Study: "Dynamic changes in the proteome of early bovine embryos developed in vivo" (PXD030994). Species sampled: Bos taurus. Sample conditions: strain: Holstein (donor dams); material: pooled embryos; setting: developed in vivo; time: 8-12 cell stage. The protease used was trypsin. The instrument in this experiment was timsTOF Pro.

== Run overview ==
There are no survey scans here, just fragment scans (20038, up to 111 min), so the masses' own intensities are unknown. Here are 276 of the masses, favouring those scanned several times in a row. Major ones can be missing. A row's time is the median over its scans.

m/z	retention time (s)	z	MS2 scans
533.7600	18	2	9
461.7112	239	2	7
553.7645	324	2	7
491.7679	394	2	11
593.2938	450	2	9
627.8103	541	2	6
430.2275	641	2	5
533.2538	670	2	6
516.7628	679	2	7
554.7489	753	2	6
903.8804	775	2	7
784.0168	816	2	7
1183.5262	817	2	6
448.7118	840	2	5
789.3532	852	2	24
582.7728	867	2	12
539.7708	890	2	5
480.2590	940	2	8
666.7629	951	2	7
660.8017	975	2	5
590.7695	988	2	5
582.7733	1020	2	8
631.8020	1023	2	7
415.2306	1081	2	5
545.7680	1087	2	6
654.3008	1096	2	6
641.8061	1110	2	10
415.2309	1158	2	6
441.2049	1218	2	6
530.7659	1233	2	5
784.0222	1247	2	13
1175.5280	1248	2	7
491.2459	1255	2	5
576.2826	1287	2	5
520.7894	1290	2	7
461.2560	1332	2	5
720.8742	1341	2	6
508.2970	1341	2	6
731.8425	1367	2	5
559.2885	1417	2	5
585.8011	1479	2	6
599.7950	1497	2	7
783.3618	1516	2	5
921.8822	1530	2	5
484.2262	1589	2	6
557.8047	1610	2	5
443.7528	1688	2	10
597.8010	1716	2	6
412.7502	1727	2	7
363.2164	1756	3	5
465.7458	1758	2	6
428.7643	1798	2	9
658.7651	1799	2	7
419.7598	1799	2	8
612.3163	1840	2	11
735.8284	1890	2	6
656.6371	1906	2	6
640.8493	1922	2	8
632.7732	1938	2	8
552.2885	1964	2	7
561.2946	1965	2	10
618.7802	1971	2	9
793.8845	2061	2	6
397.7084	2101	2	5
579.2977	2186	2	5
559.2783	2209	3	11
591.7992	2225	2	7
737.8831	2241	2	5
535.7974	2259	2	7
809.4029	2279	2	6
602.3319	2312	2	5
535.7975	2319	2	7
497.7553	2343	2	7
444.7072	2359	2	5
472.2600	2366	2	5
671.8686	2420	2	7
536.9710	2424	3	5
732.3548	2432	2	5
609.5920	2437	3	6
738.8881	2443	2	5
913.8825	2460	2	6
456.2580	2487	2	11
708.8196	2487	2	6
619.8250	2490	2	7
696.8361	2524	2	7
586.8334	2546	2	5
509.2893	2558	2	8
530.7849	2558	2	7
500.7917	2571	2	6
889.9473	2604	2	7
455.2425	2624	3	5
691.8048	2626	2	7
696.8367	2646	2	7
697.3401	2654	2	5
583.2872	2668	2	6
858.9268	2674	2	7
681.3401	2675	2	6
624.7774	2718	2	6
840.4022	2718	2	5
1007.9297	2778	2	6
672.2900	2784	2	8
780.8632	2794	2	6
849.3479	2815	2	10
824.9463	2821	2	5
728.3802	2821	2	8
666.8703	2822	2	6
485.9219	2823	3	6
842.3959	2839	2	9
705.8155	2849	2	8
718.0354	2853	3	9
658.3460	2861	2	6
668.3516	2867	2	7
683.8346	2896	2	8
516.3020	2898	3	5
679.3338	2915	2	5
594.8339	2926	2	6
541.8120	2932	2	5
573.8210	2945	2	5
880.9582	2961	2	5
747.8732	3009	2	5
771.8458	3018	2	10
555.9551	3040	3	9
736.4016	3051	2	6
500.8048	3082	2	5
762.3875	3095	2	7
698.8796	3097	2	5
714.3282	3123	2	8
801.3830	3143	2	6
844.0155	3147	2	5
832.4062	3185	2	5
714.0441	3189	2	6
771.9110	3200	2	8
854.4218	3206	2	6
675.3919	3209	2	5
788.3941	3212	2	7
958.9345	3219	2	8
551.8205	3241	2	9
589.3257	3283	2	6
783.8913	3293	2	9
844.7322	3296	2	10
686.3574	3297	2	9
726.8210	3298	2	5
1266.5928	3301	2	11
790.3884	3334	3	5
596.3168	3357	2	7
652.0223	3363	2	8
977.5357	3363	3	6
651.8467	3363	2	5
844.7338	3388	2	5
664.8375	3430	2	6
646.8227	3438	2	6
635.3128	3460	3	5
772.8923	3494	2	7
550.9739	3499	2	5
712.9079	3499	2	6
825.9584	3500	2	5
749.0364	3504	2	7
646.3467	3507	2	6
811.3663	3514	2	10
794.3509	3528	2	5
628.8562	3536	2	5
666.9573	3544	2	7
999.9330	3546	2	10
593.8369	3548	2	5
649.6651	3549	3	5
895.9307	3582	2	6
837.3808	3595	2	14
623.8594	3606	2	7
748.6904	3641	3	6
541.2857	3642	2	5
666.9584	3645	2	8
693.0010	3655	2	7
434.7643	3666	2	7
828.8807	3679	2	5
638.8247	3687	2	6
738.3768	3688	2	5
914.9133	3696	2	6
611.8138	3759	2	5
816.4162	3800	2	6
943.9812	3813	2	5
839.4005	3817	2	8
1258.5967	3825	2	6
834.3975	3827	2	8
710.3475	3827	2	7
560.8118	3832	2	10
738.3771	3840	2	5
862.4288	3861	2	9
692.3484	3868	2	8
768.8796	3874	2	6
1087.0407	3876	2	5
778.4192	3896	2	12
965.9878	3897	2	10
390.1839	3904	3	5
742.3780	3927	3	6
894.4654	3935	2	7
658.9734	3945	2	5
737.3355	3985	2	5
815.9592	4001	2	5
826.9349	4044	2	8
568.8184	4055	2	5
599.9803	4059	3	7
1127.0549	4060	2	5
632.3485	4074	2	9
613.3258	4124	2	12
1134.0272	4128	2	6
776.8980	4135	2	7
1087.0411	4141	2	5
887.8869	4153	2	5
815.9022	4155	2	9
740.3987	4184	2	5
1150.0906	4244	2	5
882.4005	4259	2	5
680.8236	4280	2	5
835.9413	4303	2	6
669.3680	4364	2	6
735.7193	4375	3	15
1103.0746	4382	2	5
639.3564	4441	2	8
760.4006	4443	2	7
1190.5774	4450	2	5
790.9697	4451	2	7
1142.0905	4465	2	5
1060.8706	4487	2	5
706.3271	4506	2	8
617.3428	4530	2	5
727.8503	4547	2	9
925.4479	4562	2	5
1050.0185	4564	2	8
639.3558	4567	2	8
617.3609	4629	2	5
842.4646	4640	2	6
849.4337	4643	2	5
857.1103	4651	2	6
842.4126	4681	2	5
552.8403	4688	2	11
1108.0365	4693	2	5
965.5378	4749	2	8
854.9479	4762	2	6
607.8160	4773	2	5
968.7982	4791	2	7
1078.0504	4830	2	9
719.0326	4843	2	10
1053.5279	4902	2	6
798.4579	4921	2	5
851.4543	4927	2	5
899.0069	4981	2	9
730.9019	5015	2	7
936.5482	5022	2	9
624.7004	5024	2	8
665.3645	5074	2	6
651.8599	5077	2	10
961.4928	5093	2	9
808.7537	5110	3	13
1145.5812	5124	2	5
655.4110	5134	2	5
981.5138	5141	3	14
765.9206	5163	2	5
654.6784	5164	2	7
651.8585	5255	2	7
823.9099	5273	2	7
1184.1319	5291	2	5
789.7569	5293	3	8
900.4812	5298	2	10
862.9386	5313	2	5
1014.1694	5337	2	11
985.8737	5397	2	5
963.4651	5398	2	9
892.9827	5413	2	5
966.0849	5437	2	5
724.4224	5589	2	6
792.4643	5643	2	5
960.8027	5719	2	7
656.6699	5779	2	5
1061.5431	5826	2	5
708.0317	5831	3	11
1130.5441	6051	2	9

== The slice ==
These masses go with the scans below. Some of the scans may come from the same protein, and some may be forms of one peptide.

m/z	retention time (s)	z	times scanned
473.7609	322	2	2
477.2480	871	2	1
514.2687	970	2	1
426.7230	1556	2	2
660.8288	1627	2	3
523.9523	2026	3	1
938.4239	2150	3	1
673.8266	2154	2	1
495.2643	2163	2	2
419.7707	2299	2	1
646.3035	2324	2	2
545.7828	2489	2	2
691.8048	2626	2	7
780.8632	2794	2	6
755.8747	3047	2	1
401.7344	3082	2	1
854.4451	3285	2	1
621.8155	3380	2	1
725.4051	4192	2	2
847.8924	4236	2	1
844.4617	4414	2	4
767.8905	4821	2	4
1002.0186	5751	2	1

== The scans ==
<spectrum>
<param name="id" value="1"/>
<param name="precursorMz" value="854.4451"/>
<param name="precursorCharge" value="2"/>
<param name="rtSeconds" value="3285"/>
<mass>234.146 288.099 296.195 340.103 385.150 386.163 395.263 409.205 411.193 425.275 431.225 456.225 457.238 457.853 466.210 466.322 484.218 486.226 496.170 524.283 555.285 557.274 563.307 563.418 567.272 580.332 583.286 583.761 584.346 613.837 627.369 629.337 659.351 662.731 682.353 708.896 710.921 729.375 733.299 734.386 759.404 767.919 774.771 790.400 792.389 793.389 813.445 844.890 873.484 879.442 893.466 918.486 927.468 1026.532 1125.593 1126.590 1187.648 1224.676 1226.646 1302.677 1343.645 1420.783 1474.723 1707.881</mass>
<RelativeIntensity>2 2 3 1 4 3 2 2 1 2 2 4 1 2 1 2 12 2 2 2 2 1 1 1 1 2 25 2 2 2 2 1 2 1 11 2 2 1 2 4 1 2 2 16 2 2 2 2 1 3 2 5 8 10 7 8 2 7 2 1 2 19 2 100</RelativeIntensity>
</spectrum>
Proposed peptides:
1) [Acetyl]-MNPVVVVHGGGASNISK | 99%
From: Isoaspartyl peptidase/L-asparaginase (ASRGL1, Q32LE5)
Assignments:
* 234.146 = y2
* 288.099 = b2
* 296.195 = int. PVV
* 385.150 = b3
* 395.263 = int. PVVV
* 456.225 = a4
* 466.210 = b4-H2O
* 484.218 = b4
* 563.307 = y12^2
* 583.286 = b5
* 682.353 = b6
* 729.375 = b15-NH3^2
* 759.404 = y16-NH3^2
* 767.919 = y16^2
* 790.400 = y9
* 918.486 = b8
* 927.468 = y10
* 1026.532 = y11
* 1125.593 = y12
* 1126.590 = y12+i
* 1224.676 = y13
* 1343.645 = b14-H2O
* 1420.783 = y15
* 1474.723 = b15
* 1707.881 = precursor

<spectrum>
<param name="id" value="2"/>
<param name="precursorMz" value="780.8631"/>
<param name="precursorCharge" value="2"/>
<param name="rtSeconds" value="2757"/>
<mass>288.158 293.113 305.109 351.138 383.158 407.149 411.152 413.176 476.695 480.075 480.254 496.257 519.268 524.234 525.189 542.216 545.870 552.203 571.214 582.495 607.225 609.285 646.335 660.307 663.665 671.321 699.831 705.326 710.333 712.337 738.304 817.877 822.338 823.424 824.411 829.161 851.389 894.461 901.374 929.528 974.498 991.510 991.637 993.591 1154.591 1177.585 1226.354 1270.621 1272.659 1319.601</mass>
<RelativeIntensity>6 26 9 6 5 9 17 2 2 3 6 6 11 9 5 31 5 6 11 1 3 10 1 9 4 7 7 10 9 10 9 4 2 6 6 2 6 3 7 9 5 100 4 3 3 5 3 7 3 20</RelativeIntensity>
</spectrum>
Proposed peptides:
1) YEGGYPALTEVM[Oxidation]SK | 99%
From: Glioblastoma amplified sequence (NIPSNAP2, Q3SWX4)
Assignments:
* 293.113 = b2
* 407.149 = b4
* 480.254 = y4
* 496.257 = y9^2
* 552.203 = b5-H2O
* 609.285 = y5
* 646.335 = y6-CH4SO
* 710.333 = y6
* 738.304 = b7
* 823.424 = y7
* 851.389 = b8
* 894.461 = y8
* 974.498 = y9-NH3
* 991.510 = y9
* 1154.591 = y10

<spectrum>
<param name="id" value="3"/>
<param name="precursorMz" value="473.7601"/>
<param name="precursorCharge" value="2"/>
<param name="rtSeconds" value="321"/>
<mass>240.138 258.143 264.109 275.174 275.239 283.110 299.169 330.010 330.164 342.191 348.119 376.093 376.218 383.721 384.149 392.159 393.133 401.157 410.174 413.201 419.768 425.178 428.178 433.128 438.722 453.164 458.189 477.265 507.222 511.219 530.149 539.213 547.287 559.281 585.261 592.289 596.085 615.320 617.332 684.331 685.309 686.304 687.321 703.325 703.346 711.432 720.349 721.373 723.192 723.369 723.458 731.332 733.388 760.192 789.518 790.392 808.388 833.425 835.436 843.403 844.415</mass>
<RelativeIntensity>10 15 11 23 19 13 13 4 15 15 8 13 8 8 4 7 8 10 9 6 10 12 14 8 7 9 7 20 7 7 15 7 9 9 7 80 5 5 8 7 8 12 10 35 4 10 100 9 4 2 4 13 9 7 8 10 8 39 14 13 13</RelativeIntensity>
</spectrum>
Proposed peptides:
1) ILQDTTQK | 99%
From: Carnosine dipeptidase 1 (CNDP1, F1MWP9)
Assignments:
* 258.143 = y2-NH3
* 275.174 = y2
* 376.218 = y3
* 477.265 = y4
* 592.289 = y5
* 703.325 = y6-NH3
* 720.349 = y6
* 833.425 = y7

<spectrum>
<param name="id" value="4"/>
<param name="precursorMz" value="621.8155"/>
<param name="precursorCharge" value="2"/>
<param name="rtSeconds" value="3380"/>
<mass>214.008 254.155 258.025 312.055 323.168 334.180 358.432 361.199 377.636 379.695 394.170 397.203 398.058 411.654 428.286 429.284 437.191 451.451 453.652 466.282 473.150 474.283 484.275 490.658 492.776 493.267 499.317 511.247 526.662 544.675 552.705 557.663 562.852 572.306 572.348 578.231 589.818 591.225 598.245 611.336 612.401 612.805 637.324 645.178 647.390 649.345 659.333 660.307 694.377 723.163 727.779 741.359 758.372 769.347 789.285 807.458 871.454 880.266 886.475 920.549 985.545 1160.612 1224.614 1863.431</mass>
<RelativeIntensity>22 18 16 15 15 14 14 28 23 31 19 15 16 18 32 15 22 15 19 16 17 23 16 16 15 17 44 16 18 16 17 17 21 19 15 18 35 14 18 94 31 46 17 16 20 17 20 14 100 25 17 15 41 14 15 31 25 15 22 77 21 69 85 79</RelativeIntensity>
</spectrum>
Proposed peptides:
1) EELLM[Oxidation]HLWR | 99%
From: Carnosine dipeptidase 1 (CNDP1, F1MWP9)
Assignments:
* 361.199 = y2
* 379.695 = y5^2
* 474.283 = y3
* 492.776 = y7^2
* 589.818 = precursor-CH4SO^2
* 611.336 = y4
* 612.805 = precursor-H2O^2
* 694.377 = y5-CH4SO
* 741.359 = y5-NH3
* 758.372 = y5
* 769.347 = b6
* 807.458 = y6-CH4SO
* 871.454 = y6
* 920.549 = y7-CH4SO

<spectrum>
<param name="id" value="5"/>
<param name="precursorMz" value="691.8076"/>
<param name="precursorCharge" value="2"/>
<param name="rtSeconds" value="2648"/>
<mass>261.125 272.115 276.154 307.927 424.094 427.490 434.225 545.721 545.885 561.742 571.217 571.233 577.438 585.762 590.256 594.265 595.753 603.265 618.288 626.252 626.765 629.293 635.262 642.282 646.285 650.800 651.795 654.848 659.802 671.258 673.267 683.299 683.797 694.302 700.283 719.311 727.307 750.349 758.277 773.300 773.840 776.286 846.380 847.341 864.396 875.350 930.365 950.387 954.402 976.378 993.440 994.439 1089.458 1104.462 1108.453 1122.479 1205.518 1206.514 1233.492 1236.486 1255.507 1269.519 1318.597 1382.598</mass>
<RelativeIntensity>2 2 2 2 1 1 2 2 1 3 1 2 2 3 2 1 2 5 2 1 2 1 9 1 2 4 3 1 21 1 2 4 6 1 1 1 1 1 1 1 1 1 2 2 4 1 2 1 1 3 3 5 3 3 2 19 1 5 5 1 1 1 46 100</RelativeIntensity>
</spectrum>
Proposed peptides: no reliable match

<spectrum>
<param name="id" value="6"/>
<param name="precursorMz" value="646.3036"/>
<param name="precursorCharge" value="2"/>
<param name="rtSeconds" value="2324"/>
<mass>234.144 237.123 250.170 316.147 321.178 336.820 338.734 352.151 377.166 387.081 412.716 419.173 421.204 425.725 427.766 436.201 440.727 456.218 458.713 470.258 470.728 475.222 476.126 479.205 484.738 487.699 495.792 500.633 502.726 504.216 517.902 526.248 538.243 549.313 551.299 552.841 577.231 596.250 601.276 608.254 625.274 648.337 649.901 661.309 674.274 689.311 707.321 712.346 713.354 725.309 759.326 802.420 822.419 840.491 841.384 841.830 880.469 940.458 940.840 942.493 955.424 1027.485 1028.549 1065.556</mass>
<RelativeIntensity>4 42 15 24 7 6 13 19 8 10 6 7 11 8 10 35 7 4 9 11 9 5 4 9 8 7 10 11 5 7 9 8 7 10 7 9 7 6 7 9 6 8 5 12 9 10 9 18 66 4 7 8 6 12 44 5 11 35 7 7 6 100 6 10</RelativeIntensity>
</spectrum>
Proposed peptides:
1) TYSVEYLDSSK | 99%
From: Phosphatidylcholine-sterol acyltransferase (LCAT, Q2KIW4)
Assignments:
* 234.144 = y2
* 237.123 = a2
* 316.147 = int. SVE
* 321.178 = y3
* 352.151 = b3
* 419.173 = y4-NH3
* 421.204 = y7^2
* 436.201 = y4
* 470.728 = y8^2
* 712.346 = y6
* 725.309 = b6-H2O
* 841.384 = y7
* 940.458 = y8
* 1027.485 = y9

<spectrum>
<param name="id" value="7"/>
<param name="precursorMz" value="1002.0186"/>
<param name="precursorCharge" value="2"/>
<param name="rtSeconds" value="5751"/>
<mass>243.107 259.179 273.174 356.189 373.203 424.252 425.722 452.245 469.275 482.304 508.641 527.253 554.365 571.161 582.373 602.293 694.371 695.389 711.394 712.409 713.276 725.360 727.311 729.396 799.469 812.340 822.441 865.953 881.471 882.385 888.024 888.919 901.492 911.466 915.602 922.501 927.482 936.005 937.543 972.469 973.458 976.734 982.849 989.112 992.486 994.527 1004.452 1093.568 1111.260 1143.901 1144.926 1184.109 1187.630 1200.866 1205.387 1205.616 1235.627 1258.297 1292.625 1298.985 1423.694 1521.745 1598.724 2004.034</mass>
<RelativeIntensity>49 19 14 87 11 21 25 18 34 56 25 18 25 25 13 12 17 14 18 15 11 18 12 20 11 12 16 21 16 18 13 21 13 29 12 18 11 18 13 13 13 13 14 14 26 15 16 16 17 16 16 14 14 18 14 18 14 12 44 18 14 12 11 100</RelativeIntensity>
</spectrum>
Proposed peptides:
1) NQLLLEFSFWNEPIPR | 90%
From: Glioblastoma amplified sequence (NIPSNAP2, Q3SWX4)
Assignments:
* 243.107 = b2
* 356.189 = b3
* 452.245 = b4-NH3
* 469.275 = b4
* 482.304 = y4
* 694.371 = b6-NH3
* 711.394 = b6
* 911.466 = y7
* 927.482 = b8-H2O
* 936.005 = y15-H2O^2
* 1292.625 = y10
* 1521.745 = b12

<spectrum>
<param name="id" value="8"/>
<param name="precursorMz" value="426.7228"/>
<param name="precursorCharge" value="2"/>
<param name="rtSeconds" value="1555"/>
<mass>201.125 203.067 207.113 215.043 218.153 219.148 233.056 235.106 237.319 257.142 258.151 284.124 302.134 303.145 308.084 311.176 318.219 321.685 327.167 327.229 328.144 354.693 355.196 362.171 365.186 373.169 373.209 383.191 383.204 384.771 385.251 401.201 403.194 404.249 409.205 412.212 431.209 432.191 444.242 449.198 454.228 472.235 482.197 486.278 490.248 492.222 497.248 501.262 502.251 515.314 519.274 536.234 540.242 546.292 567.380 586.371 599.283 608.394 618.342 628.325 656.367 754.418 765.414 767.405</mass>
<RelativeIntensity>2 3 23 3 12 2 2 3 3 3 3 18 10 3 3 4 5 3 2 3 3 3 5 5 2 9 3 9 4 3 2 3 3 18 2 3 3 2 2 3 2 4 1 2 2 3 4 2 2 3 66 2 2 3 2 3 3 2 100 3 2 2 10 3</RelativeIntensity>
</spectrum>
Proposed peptides:
1) SFVDSVAK | 99%
From: Zona pellucida sperm-binding protein 4 (ZP4, Q9BH11)
Assignments:
* 201.125 = y2-NH3
* 203.067 = int. DS
* 207.113 = a2
* 218.153 = y2
* 235.106 = b2
* 284.124 = int. VDS-H2O
* 302.134 = int. VDS
* 362.171 = int. FVD
* 373.169 = int. DSVA
* 383.204 = y7^2
* 401.201 = int. VDSV
* 404.249 = y4
* 449.198 = b4
* 501.262 = y5-H2O
* 502.251 = y5-NH3
* 519.274 = y5
* 536.234 = b5
* 618.342 = y6
* 765.414 = y7

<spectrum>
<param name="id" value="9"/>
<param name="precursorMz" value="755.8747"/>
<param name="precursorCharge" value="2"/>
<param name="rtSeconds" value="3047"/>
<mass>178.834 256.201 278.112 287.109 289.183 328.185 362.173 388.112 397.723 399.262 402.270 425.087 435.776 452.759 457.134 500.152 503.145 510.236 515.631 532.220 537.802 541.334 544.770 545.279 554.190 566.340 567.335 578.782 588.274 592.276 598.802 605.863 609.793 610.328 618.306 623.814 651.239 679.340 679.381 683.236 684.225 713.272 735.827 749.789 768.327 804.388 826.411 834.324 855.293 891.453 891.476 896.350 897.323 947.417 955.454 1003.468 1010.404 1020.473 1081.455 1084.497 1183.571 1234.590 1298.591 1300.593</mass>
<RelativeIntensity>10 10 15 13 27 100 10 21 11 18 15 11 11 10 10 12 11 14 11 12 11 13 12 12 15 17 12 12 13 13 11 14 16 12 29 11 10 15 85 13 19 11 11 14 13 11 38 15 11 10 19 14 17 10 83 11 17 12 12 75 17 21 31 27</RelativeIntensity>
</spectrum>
Proposed peptides:
1) LVDVEEM[Oxidation]NYLAAK | 99%
From: Long-chain-fatty-acid--CoA ligase (ACSL1, A0AAA9TPD6)
Assignments:
* 289.183 = y3
* 328.185 = b3
* 402.270 = y4
* 554.190 = int. EM[Oxidation]NY
* 592.276 = y10^2
* 679.381 = y6
* 826.411 = y7
* 891.453 = y8-CH4SO
* 955.454 = y8
* 1084.497 = y9
* 1183.571 = y10
* 1234.590 = y11-CH4SO
* 1298.591 = y11

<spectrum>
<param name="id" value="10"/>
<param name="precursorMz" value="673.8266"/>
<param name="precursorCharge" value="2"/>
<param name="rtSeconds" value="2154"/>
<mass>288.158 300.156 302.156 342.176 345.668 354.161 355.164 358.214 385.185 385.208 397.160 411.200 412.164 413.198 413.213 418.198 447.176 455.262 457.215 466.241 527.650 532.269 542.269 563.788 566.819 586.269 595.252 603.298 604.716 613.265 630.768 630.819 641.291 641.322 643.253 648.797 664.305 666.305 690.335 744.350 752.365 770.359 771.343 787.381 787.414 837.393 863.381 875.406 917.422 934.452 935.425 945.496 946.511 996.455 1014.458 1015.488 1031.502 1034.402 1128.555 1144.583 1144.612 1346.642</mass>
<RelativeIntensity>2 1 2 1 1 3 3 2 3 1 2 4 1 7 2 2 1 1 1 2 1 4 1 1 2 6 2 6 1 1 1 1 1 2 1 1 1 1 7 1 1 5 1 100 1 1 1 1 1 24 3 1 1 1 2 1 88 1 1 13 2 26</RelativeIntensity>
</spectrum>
Proposed peptides:
1) SDLPFPSHYQR | 99%
From: Zona pellucida sperm-binding protein 4 (ZP4, Q9BH11)
Assignments:
* 288.158 = a3
* 345.668 = y5^2
* 358.214 = int. LPF
* 385.185 = y6-H2O^2
* 385.208 = a4
* 413.198 = b4
* 455.262 = int. LPFP
* 466.241 = y3
* 563.788 = y9-H2O^2
* 586.269 = y4-NH3
* 603.298 = y4
* 690.335 = y5
* 744.350 = b7
* 770.359 = y6-NH3
* 787.381 = y6
* 917.422 = y7-NH3
* 934.452 = y7
* 1031.502 = y8
* 1144.583 = y9
* 1346.642 = precursor

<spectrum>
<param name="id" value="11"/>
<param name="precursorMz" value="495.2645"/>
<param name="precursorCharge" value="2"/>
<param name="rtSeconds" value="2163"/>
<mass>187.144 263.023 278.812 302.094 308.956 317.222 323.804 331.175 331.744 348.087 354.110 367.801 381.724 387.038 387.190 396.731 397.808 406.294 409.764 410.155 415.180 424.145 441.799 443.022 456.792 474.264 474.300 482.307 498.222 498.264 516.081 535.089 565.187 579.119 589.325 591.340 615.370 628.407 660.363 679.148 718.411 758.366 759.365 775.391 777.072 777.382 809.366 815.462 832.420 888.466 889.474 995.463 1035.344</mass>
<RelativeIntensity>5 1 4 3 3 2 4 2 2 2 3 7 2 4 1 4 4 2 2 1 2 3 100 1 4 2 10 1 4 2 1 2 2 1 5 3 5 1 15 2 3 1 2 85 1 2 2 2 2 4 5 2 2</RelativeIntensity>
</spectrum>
Proposed peptides:
1) TIDADVLSR | 99%
From: BOS complex subunit NCLN (NCLN, A0AAA9TFI9)
Assignments:
* 187.144 = a2
* 302.094 = int. DAD
* 415.180 = int. IDAD
* 474.300 = y4
* 589.325 = y5
* 660.363 = y6
* 758.366 = y7-NH3
* 775.391 = y7
* 888.466 = y8

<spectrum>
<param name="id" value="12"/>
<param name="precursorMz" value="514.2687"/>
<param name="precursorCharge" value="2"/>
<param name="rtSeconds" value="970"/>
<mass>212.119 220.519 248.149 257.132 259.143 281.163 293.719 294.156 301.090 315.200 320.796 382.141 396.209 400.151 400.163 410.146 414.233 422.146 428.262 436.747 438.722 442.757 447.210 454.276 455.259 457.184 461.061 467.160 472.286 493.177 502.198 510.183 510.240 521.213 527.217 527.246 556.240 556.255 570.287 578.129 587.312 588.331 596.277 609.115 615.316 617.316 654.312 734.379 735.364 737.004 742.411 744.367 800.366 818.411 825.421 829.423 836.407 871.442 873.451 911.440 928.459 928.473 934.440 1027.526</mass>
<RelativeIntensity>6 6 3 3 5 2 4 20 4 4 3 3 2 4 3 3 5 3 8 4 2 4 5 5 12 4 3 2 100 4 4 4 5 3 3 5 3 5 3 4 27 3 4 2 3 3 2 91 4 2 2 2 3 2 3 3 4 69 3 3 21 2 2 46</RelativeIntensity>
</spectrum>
Proposed peptides:
1) VGHFDPVTR | 99%
From: E3 ubiquitin-protein ligase CHIP (STUB1, E1B7G3)
Assignments:
* 294.156 = b3
* 454.276 = y4-H2O
* 455.259 = y4-NH3
* 457.184 = int. GHFD
* 472.286 = y4
* 570.287 = y5-NH3
* 587.312 = y5
* 734.379 = y6
* 871.442 = y7
* 911.440 = y8-NH3
* 928.459 = y8
* 1027.526 = precursor

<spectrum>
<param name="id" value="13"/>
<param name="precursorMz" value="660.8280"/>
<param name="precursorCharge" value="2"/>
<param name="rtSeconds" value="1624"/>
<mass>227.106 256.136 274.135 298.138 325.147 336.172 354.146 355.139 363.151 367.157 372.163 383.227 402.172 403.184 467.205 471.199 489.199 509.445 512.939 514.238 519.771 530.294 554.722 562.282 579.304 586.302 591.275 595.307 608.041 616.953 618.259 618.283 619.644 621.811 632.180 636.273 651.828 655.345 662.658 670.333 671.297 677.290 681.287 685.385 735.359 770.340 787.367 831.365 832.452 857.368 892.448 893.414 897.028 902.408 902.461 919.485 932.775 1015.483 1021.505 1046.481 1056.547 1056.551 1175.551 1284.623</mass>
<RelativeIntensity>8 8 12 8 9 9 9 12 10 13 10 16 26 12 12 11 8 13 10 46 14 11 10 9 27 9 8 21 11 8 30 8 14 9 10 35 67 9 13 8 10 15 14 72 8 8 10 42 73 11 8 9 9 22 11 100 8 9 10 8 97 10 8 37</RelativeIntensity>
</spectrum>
Proposed peptides:
1) YTHSFPEALQK | 99%
From: NAD kinase 2, mitochondrial (NADK2, A0A3Q1LR42)
Assignments:
* 298.138 = int. PEA
* 372.163 = int. HSF
* 402.172 = b3
* 467.205 = b8^2
* 471.199 = b4-H2O
* 489.199 = b4
* 519.771 = y9-H2O^2
* 579.304 = y10^2
* 618.259 = b5-H2O
* 636.273 = b5
* 651.828 = precursor-H2O^2
* 685.385 = y6
* 832.452 = y7
* 902.461 = y8-NH3
* 919.485 = y8
* 1046.481 = b9
* 1056.547 = y9

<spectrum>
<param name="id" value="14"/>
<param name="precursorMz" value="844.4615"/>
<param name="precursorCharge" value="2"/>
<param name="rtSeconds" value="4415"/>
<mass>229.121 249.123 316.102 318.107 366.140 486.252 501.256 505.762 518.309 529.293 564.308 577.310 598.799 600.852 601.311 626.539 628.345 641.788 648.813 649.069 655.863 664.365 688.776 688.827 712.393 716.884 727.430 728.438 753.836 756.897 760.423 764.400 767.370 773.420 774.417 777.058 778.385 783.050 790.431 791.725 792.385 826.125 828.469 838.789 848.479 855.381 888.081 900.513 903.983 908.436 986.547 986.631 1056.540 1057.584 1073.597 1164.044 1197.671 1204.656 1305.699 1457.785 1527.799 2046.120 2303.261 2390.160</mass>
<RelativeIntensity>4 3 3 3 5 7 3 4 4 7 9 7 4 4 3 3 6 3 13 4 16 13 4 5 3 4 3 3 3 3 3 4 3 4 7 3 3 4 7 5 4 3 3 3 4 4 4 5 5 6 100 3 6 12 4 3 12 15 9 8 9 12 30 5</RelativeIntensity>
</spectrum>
Proposed peptides: unknown

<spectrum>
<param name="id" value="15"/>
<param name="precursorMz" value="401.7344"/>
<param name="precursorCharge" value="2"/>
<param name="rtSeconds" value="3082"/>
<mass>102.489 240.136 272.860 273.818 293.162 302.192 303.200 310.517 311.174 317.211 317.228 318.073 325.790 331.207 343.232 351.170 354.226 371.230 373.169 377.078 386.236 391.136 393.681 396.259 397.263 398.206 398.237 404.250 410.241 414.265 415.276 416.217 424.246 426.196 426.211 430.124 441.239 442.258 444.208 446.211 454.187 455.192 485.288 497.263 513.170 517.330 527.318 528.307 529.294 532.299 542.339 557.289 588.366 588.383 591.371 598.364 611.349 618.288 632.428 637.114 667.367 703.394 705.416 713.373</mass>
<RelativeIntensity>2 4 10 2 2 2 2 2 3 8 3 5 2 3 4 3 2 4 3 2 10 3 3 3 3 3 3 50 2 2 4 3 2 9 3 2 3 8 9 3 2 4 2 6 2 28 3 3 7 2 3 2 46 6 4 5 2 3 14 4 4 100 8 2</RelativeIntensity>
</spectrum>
Proposed peptides:
1) VDALEKK | 70%
2) something else | 30%
From: D-glucuronyl C5-epimerase (GLCE, O18756), if the peptide is right
Assignments:
* 371.230 = int. LEK
* 386.236 = y3-H2O
* 404.250 = y3
* 517.330 = y4
* 588.366 = y5
* 703.394 = y6

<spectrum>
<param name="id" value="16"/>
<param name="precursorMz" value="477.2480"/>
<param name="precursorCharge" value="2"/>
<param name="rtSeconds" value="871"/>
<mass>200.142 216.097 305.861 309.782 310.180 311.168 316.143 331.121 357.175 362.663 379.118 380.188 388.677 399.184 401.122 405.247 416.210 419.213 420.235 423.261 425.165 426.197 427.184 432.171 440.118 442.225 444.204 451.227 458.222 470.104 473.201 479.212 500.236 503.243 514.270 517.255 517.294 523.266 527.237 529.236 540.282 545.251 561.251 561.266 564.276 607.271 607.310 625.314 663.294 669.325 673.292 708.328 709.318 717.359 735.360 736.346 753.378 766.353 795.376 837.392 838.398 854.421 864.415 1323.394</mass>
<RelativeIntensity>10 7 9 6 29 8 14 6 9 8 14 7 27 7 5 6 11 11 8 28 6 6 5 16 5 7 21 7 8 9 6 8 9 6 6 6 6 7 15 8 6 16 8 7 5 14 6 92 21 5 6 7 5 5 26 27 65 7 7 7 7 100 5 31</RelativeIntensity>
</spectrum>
Proposed peptides:
1) VTQSDLYK | 99%
From: TPD52 like 2 (TPD52L2, A0AAA9S8Y0)
Assignments:
* 216.097 = int. QS
* 310.180 = y2
* 311.168 = b3-H2O
* 399.184 = b4-NH3
* 405.247 = y3-H2O
* 416.210 = b4
* 423.261 = y3
* 432.171 = int. TQSD
* 479.212 = int. SDLY
* 607.310 = y5-H2O
* 625.314 = y5
* 735.360 = y6-H2O
* 736.346 = y6-NH3
* 753.378 = y6
* 837.392 = y7-NH3
* 854.421 = y7

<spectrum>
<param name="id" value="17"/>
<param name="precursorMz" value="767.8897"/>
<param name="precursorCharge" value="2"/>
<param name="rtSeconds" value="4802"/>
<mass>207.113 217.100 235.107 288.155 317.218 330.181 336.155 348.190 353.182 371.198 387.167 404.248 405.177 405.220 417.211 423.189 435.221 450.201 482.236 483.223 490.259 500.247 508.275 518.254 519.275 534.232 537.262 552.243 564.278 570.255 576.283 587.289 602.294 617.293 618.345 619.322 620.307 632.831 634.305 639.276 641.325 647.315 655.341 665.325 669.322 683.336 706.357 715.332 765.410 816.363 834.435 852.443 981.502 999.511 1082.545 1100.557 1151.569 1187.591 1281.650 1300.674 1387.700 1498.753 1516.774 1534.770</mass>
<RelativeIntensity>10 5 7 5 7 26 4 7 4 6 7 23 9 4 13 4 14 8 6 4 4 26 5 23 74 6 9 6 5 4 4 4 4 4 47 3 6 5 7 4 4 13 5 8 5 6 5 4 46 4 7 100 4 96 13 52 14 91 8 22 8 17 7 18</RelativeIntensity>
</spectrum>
Compared with scan 8, the neutral mass is about 682.33 Da heavier. The peaks in common include scan 8's y4, y5, y6 and y7.
Proposed peptides:
1) FSISTFSFVDSVAK | 99%
From: Zona pellucida sperm-binding protein 4 (ZP4, Q9BH11)
Assignments:
* 207.113 = a2
* 235.107 = b2
* 288.155 = int. SIS
* 317.218 = y3
* 330.181 = b3-H2O
* 336.155 = int. STF
* 348.190 = b3
* 404.248 = y4
* 417.211 = b4-H2O
* 423.189 = int. STFS
* 435.221 = b4
* 483.223 = int. TFSF
* 518.254 = b5-H2O
* 519.275 = y5
* 618.345 = y6
* 655.341 = a6
* 665.325 = b6-H2O
* 683.336 = b6
* 765.410 = y7
* 834.435 = y8-H2O
* 852.443 = y8
* 981.502 = y9-H2O
* 999.511 = y9
* 1082.545 = y10-H2O
* 1100.557 = y10
* 1187.591 = y11
* 1300.674 = y12
* 1387.700 = y13
* 1534.770 = precursor

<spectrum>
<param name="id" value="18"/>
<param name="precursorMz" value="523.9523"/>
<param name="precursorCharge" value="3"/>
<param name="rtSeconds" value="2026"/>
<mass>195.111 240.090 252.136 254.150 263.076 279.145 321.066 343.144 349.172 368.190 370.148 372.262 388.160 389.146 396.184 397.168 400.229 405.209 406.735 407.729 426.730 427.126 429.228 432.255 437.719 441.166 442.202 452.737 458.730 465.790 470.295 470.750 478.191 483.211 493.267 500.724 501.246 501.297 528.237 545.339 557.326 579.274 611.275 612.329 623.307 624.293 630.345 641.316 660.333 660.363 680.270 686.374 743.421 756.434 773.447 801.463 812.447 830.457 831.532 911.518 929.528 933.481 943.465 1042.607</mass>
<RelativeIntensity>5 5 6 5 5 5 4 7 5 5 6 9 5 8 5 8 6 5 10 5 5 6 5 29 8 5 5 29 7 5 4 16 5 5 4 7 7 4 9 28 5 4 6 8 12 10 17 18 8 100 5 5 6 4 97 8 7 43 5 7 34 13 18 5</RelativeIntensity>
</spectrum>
Proposed peptides:
1) GGQGEVIVSIEEKPK | 99%
From: Nuclear autoantigenic sperm protein (NASP, Q2T9P4)
Assignments:
* 372.262 = y3
* 406.735 = y7-H2O^2
* 429.228 = int. VSIE
* 501.297 = y4
* 528.237 = b6
* 612.329 = y5-H2O
* 623.307 = b7-H2O
* 624.293 = b7-NH3
* 630.345 = y5
* 641.316 = b7
* 743.421 = y6
* 812.447 = y7-H2O
* 830.457 = y7
* 911.518 = y8-H2O
* 929.528 = y8
* 1042.607 = y9
Probably mixed in: NC[Carbamidomethyl]IDITGVR (2+, m/z 524.26): b3 388.160, y4 432.255, y5 545.339, y6 660.363, y7 773.447, y8 933.481

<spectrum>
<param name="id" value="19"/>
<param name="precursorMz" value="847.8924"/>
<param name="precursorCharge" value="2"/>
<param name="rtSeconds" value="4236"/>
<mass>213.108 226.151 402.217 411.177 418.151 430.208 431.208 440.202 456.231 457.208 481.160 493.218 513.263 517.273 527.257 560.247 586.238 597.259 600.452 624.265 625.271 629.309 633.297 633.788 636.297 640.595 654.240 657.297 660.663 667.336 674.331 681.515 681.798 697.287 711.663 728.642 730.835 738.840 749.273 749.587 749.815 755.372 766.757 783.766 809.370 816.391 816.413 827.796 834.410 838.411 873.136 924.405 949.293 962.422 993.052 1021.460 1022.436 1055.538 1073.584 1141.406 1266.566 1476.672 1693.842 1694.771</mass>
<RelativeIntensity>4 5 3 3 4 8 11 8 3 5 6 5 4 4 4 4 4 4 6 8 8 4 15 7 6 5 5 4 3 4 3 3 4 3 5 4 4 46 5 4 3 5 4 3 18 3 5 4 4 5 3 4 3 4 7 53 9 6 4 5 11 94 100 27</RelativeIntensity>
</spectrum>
Proposed peptides:
1) AFPNPFPDYEAAAER | 99%
From: LanC-like protein 2 (LANCL2, A0AAF6DMH4)
Assignments:
* 430.208 = b4
* 457.208 = int. PFPD
* 517.273 = y5
* 527.257 = b5
* 633.297 = y11^2
* 657.297 = b6-NH3
* 674.331 = b6
* 681.798 = y12-NH3^2
* 738.840 = y13^2
* 809.370 = y7
* 924.405 = y8
* 1021.460 = y9
* 1476.672 = y13
* 1694.771 = precursor

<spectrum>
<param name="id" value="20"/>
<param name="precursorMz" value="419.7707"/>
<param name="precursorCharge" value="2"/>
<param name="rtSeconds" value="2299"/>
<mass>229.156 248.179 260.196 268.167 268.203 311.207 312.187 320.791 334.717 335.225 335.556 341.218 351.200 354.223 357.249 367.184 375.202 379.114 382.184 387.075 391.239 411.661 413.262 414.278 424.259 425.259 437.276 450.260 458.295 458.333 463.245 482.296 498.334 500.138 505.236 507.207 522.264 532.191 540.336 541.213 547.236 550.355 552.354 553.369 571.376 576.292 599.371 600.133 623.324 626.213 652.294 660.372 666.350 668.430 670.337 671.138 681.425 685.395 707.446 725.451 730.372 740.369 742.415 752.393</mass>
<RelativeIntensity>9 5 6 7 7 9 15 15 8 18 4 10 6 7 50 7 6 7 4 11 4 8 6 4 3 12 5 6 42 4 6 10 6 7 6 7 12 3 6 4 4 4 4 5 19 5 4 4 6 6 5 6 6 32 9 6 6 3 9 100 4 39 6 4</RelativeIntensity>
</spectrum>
Proposed peptides:
1) IGPITPLK | 99%
From: Bleomycin hydrolase (BLMH, A0AAA9S1Z8)
Assignments:
* 260.196 = y2
* 268.167 = b3
* 334.717 = y6^2
* 354.223 = y7-H2O^2
* 357.249 = y3
* 458.295 = y4
* 482.296 = b5
* 553.369 = y5-H2O
* 571.376 = y5
* 668.430 = y6
* 707.446 = y7-H2O
* 725.451 = y7

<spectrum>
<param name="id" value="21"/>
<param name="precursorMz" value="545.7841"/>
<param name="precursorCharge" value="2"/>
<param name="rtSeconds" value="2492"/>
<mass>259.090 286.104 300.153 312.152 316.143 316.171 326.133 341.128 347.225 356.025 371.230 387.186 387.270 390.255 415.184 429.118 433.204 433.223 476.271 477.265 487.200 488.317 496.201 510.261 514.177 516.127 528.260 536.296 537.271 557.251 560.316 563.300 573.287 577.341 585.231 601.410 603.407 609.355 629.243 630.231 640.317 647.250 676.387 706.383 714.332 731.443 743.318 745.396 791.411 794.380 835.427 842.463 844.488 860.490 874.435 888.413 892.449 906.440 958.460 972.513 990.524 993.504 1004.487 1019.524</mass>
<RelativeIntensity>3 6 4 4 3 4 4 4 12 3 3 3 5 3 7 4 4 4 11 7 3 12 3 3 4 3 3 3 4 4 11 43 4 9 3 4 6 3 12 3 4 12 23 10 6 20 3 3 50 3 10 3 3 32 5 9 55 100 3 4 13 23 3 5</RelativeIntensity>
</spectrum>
Proposed peptides:
1) ALDDISESIK | 99%
From: Oligoribonuclease, mitochondrial (REXO2, A2VE52)
Assignments:
* 300.153 = b3
* 347.225 = y3
* 387.186 = a4
* 415.184 = b4
* 476.271 = y4
* 510.261 = y9^2
* 528.260 = b5
* 537.271 = precursor-NH3^2
* 563.300 = y5
* 676.387 = y6
* 791.411 = y7
* 906.440 = y8
* 1019.524 = y9

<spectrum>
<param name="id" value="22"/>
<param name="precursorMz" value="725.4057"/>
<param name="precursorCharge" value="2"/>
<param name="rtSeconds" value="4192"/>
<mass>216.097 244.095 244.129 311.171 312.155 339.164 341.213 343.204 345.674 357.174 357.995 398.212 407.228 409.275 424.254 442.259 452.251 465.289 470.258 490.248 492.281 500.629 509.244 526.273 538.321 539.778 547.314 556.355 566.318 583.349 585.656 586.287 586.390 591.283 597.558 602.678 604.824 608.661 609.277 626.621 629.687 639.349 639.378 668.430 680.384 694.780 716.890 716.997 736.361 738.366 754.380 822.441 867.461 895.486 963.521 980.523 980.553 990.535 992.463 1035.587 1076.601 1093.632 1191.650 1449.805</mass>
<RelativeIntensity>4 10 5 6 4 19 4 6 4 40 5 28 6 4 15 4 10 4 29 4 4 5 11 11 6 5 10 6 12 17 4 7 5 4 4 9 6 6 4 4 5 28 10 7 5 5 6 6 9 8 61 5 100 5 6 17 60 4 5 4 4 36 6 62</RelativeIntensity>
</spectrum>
Proposed peptides:
1) ENLLLLDLQHNK | 99%
From: Prolargin (PRELP, Q9GKN8)
Assignments:
* 216.097 = a2
* 244.095 = b2
* 244.129 = y2-NH3
* 339.164 = b3-H2O
* 357.174 = b3
* 398.212 = y3
* 452.251 = b4-H2O
* 470.258 = b4
* 509.244 = y4-NH3
* 526.273 = y4
* 538.321 = y9-H2O^2
* 547.314 = y9^2
* 566.318 = b5-NH3
* 583.349 = b5
* 639.349 = y5
* 716.890 = precursor-NH3^2
* 736.361 = y6-H2O
* 754.380 = y6
* 867.461 = y7
* 963.521 = y8-NH3
* 980.553 = y8
* 1035.587 = b9-NH3
* 1076.601 = y9-NH3
* 1093.632 = y9
* 1449.805 = precursor

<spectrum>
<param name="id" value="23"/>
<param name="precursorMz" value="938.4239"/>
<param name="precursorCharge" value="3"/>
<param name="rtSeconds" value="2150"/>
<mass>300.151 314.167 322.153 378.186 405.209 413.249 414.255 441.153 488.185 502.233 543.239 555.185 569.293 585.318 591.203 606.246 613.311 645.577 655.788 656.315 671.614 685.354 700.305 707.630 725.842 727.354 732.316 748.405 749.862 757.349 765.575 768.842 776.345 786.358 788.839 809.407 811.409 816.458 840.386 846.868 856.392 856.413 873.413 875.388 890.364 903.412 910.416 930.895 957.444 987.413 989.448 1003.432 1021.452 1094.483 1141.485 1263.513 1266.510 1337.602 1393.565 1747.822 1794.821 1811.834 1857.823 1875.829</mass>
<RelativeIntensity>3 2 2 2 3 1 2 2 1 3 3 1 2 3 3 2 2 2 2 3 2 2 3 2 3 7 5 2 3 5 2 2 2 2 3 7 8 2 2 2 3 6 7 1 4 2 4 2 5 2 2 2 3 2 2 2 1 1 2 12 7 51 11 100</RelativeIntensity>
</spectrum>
Proposed peptides: unassigned

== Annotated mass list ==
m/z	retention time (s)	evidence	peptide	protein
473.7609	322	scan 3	ILQDTTQK	CNDP1
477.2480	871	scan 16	VTQSDLYK	TPD52L2
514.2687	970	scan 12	VGHFDPVTR	STUB1
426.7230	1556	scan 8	SFVDSVAK	ZP4
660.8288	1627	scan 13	YTHSFPEALQK	NADK2
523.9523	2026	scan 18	GGQGEVIVSIEEKPK	NASP
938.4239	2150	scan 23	no label	-
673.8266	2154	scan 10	SDLPFPSHYQR	ZP4
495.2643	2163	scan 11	TIDADVLSR	NCLN
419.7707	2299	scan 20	IGPITPLK	BLMH
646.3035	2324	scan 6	TYSVEYLDSSK	LCAT
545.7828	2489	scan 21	ALDDISESIK	REXO2
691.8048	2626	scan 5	no label	-
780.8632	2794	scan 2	YEGGYPALTEVM[Oxidation]SK	NIPSNAP2
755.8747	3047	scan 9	LVDVEEM[Oxidation]NYLAAK	ACSL1
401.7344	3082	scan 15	VDALEKK (uncertain)	GLCE, if the peptide is right
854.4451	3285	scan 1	[Acetyl]-MNPVVVVHGGGASNISK	ASRGL1
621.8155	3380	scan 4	EELLM[Oxidation]HLWR	CNDP1
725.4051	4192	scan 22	ENLLLLDLQHNK	PRELP
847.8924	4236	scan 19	AFPNPFPDYEAAAER	LANCL2
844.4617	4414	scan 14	no label	-
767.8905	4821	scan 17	FSISTFSFVDSVAK	ZP4
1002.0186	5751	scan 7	NQLLLEFSFWNEPIPR	NIPSNAP2

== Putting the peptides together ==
- Scans 2 and 7: 2 peptides of Glioblastoma amplified sequence (NIPSNAP2, Q3SWX4). These scans cover residues 130-143 and 166-181 of its 286 residues.
- Scans 3 and 4: 2 peptides of Carnosine dipeptidase 1 (CNDP1, F1MWP9). These scans cover residues 335-343 and 456-463 of its 510 residues.
- Scans 8, 10 and 17: 3 peptides of Zona pellucida sperm-binding protein 4 (ZP4, Q9BH11). These scans cover residues 406-430 of its 534 residues.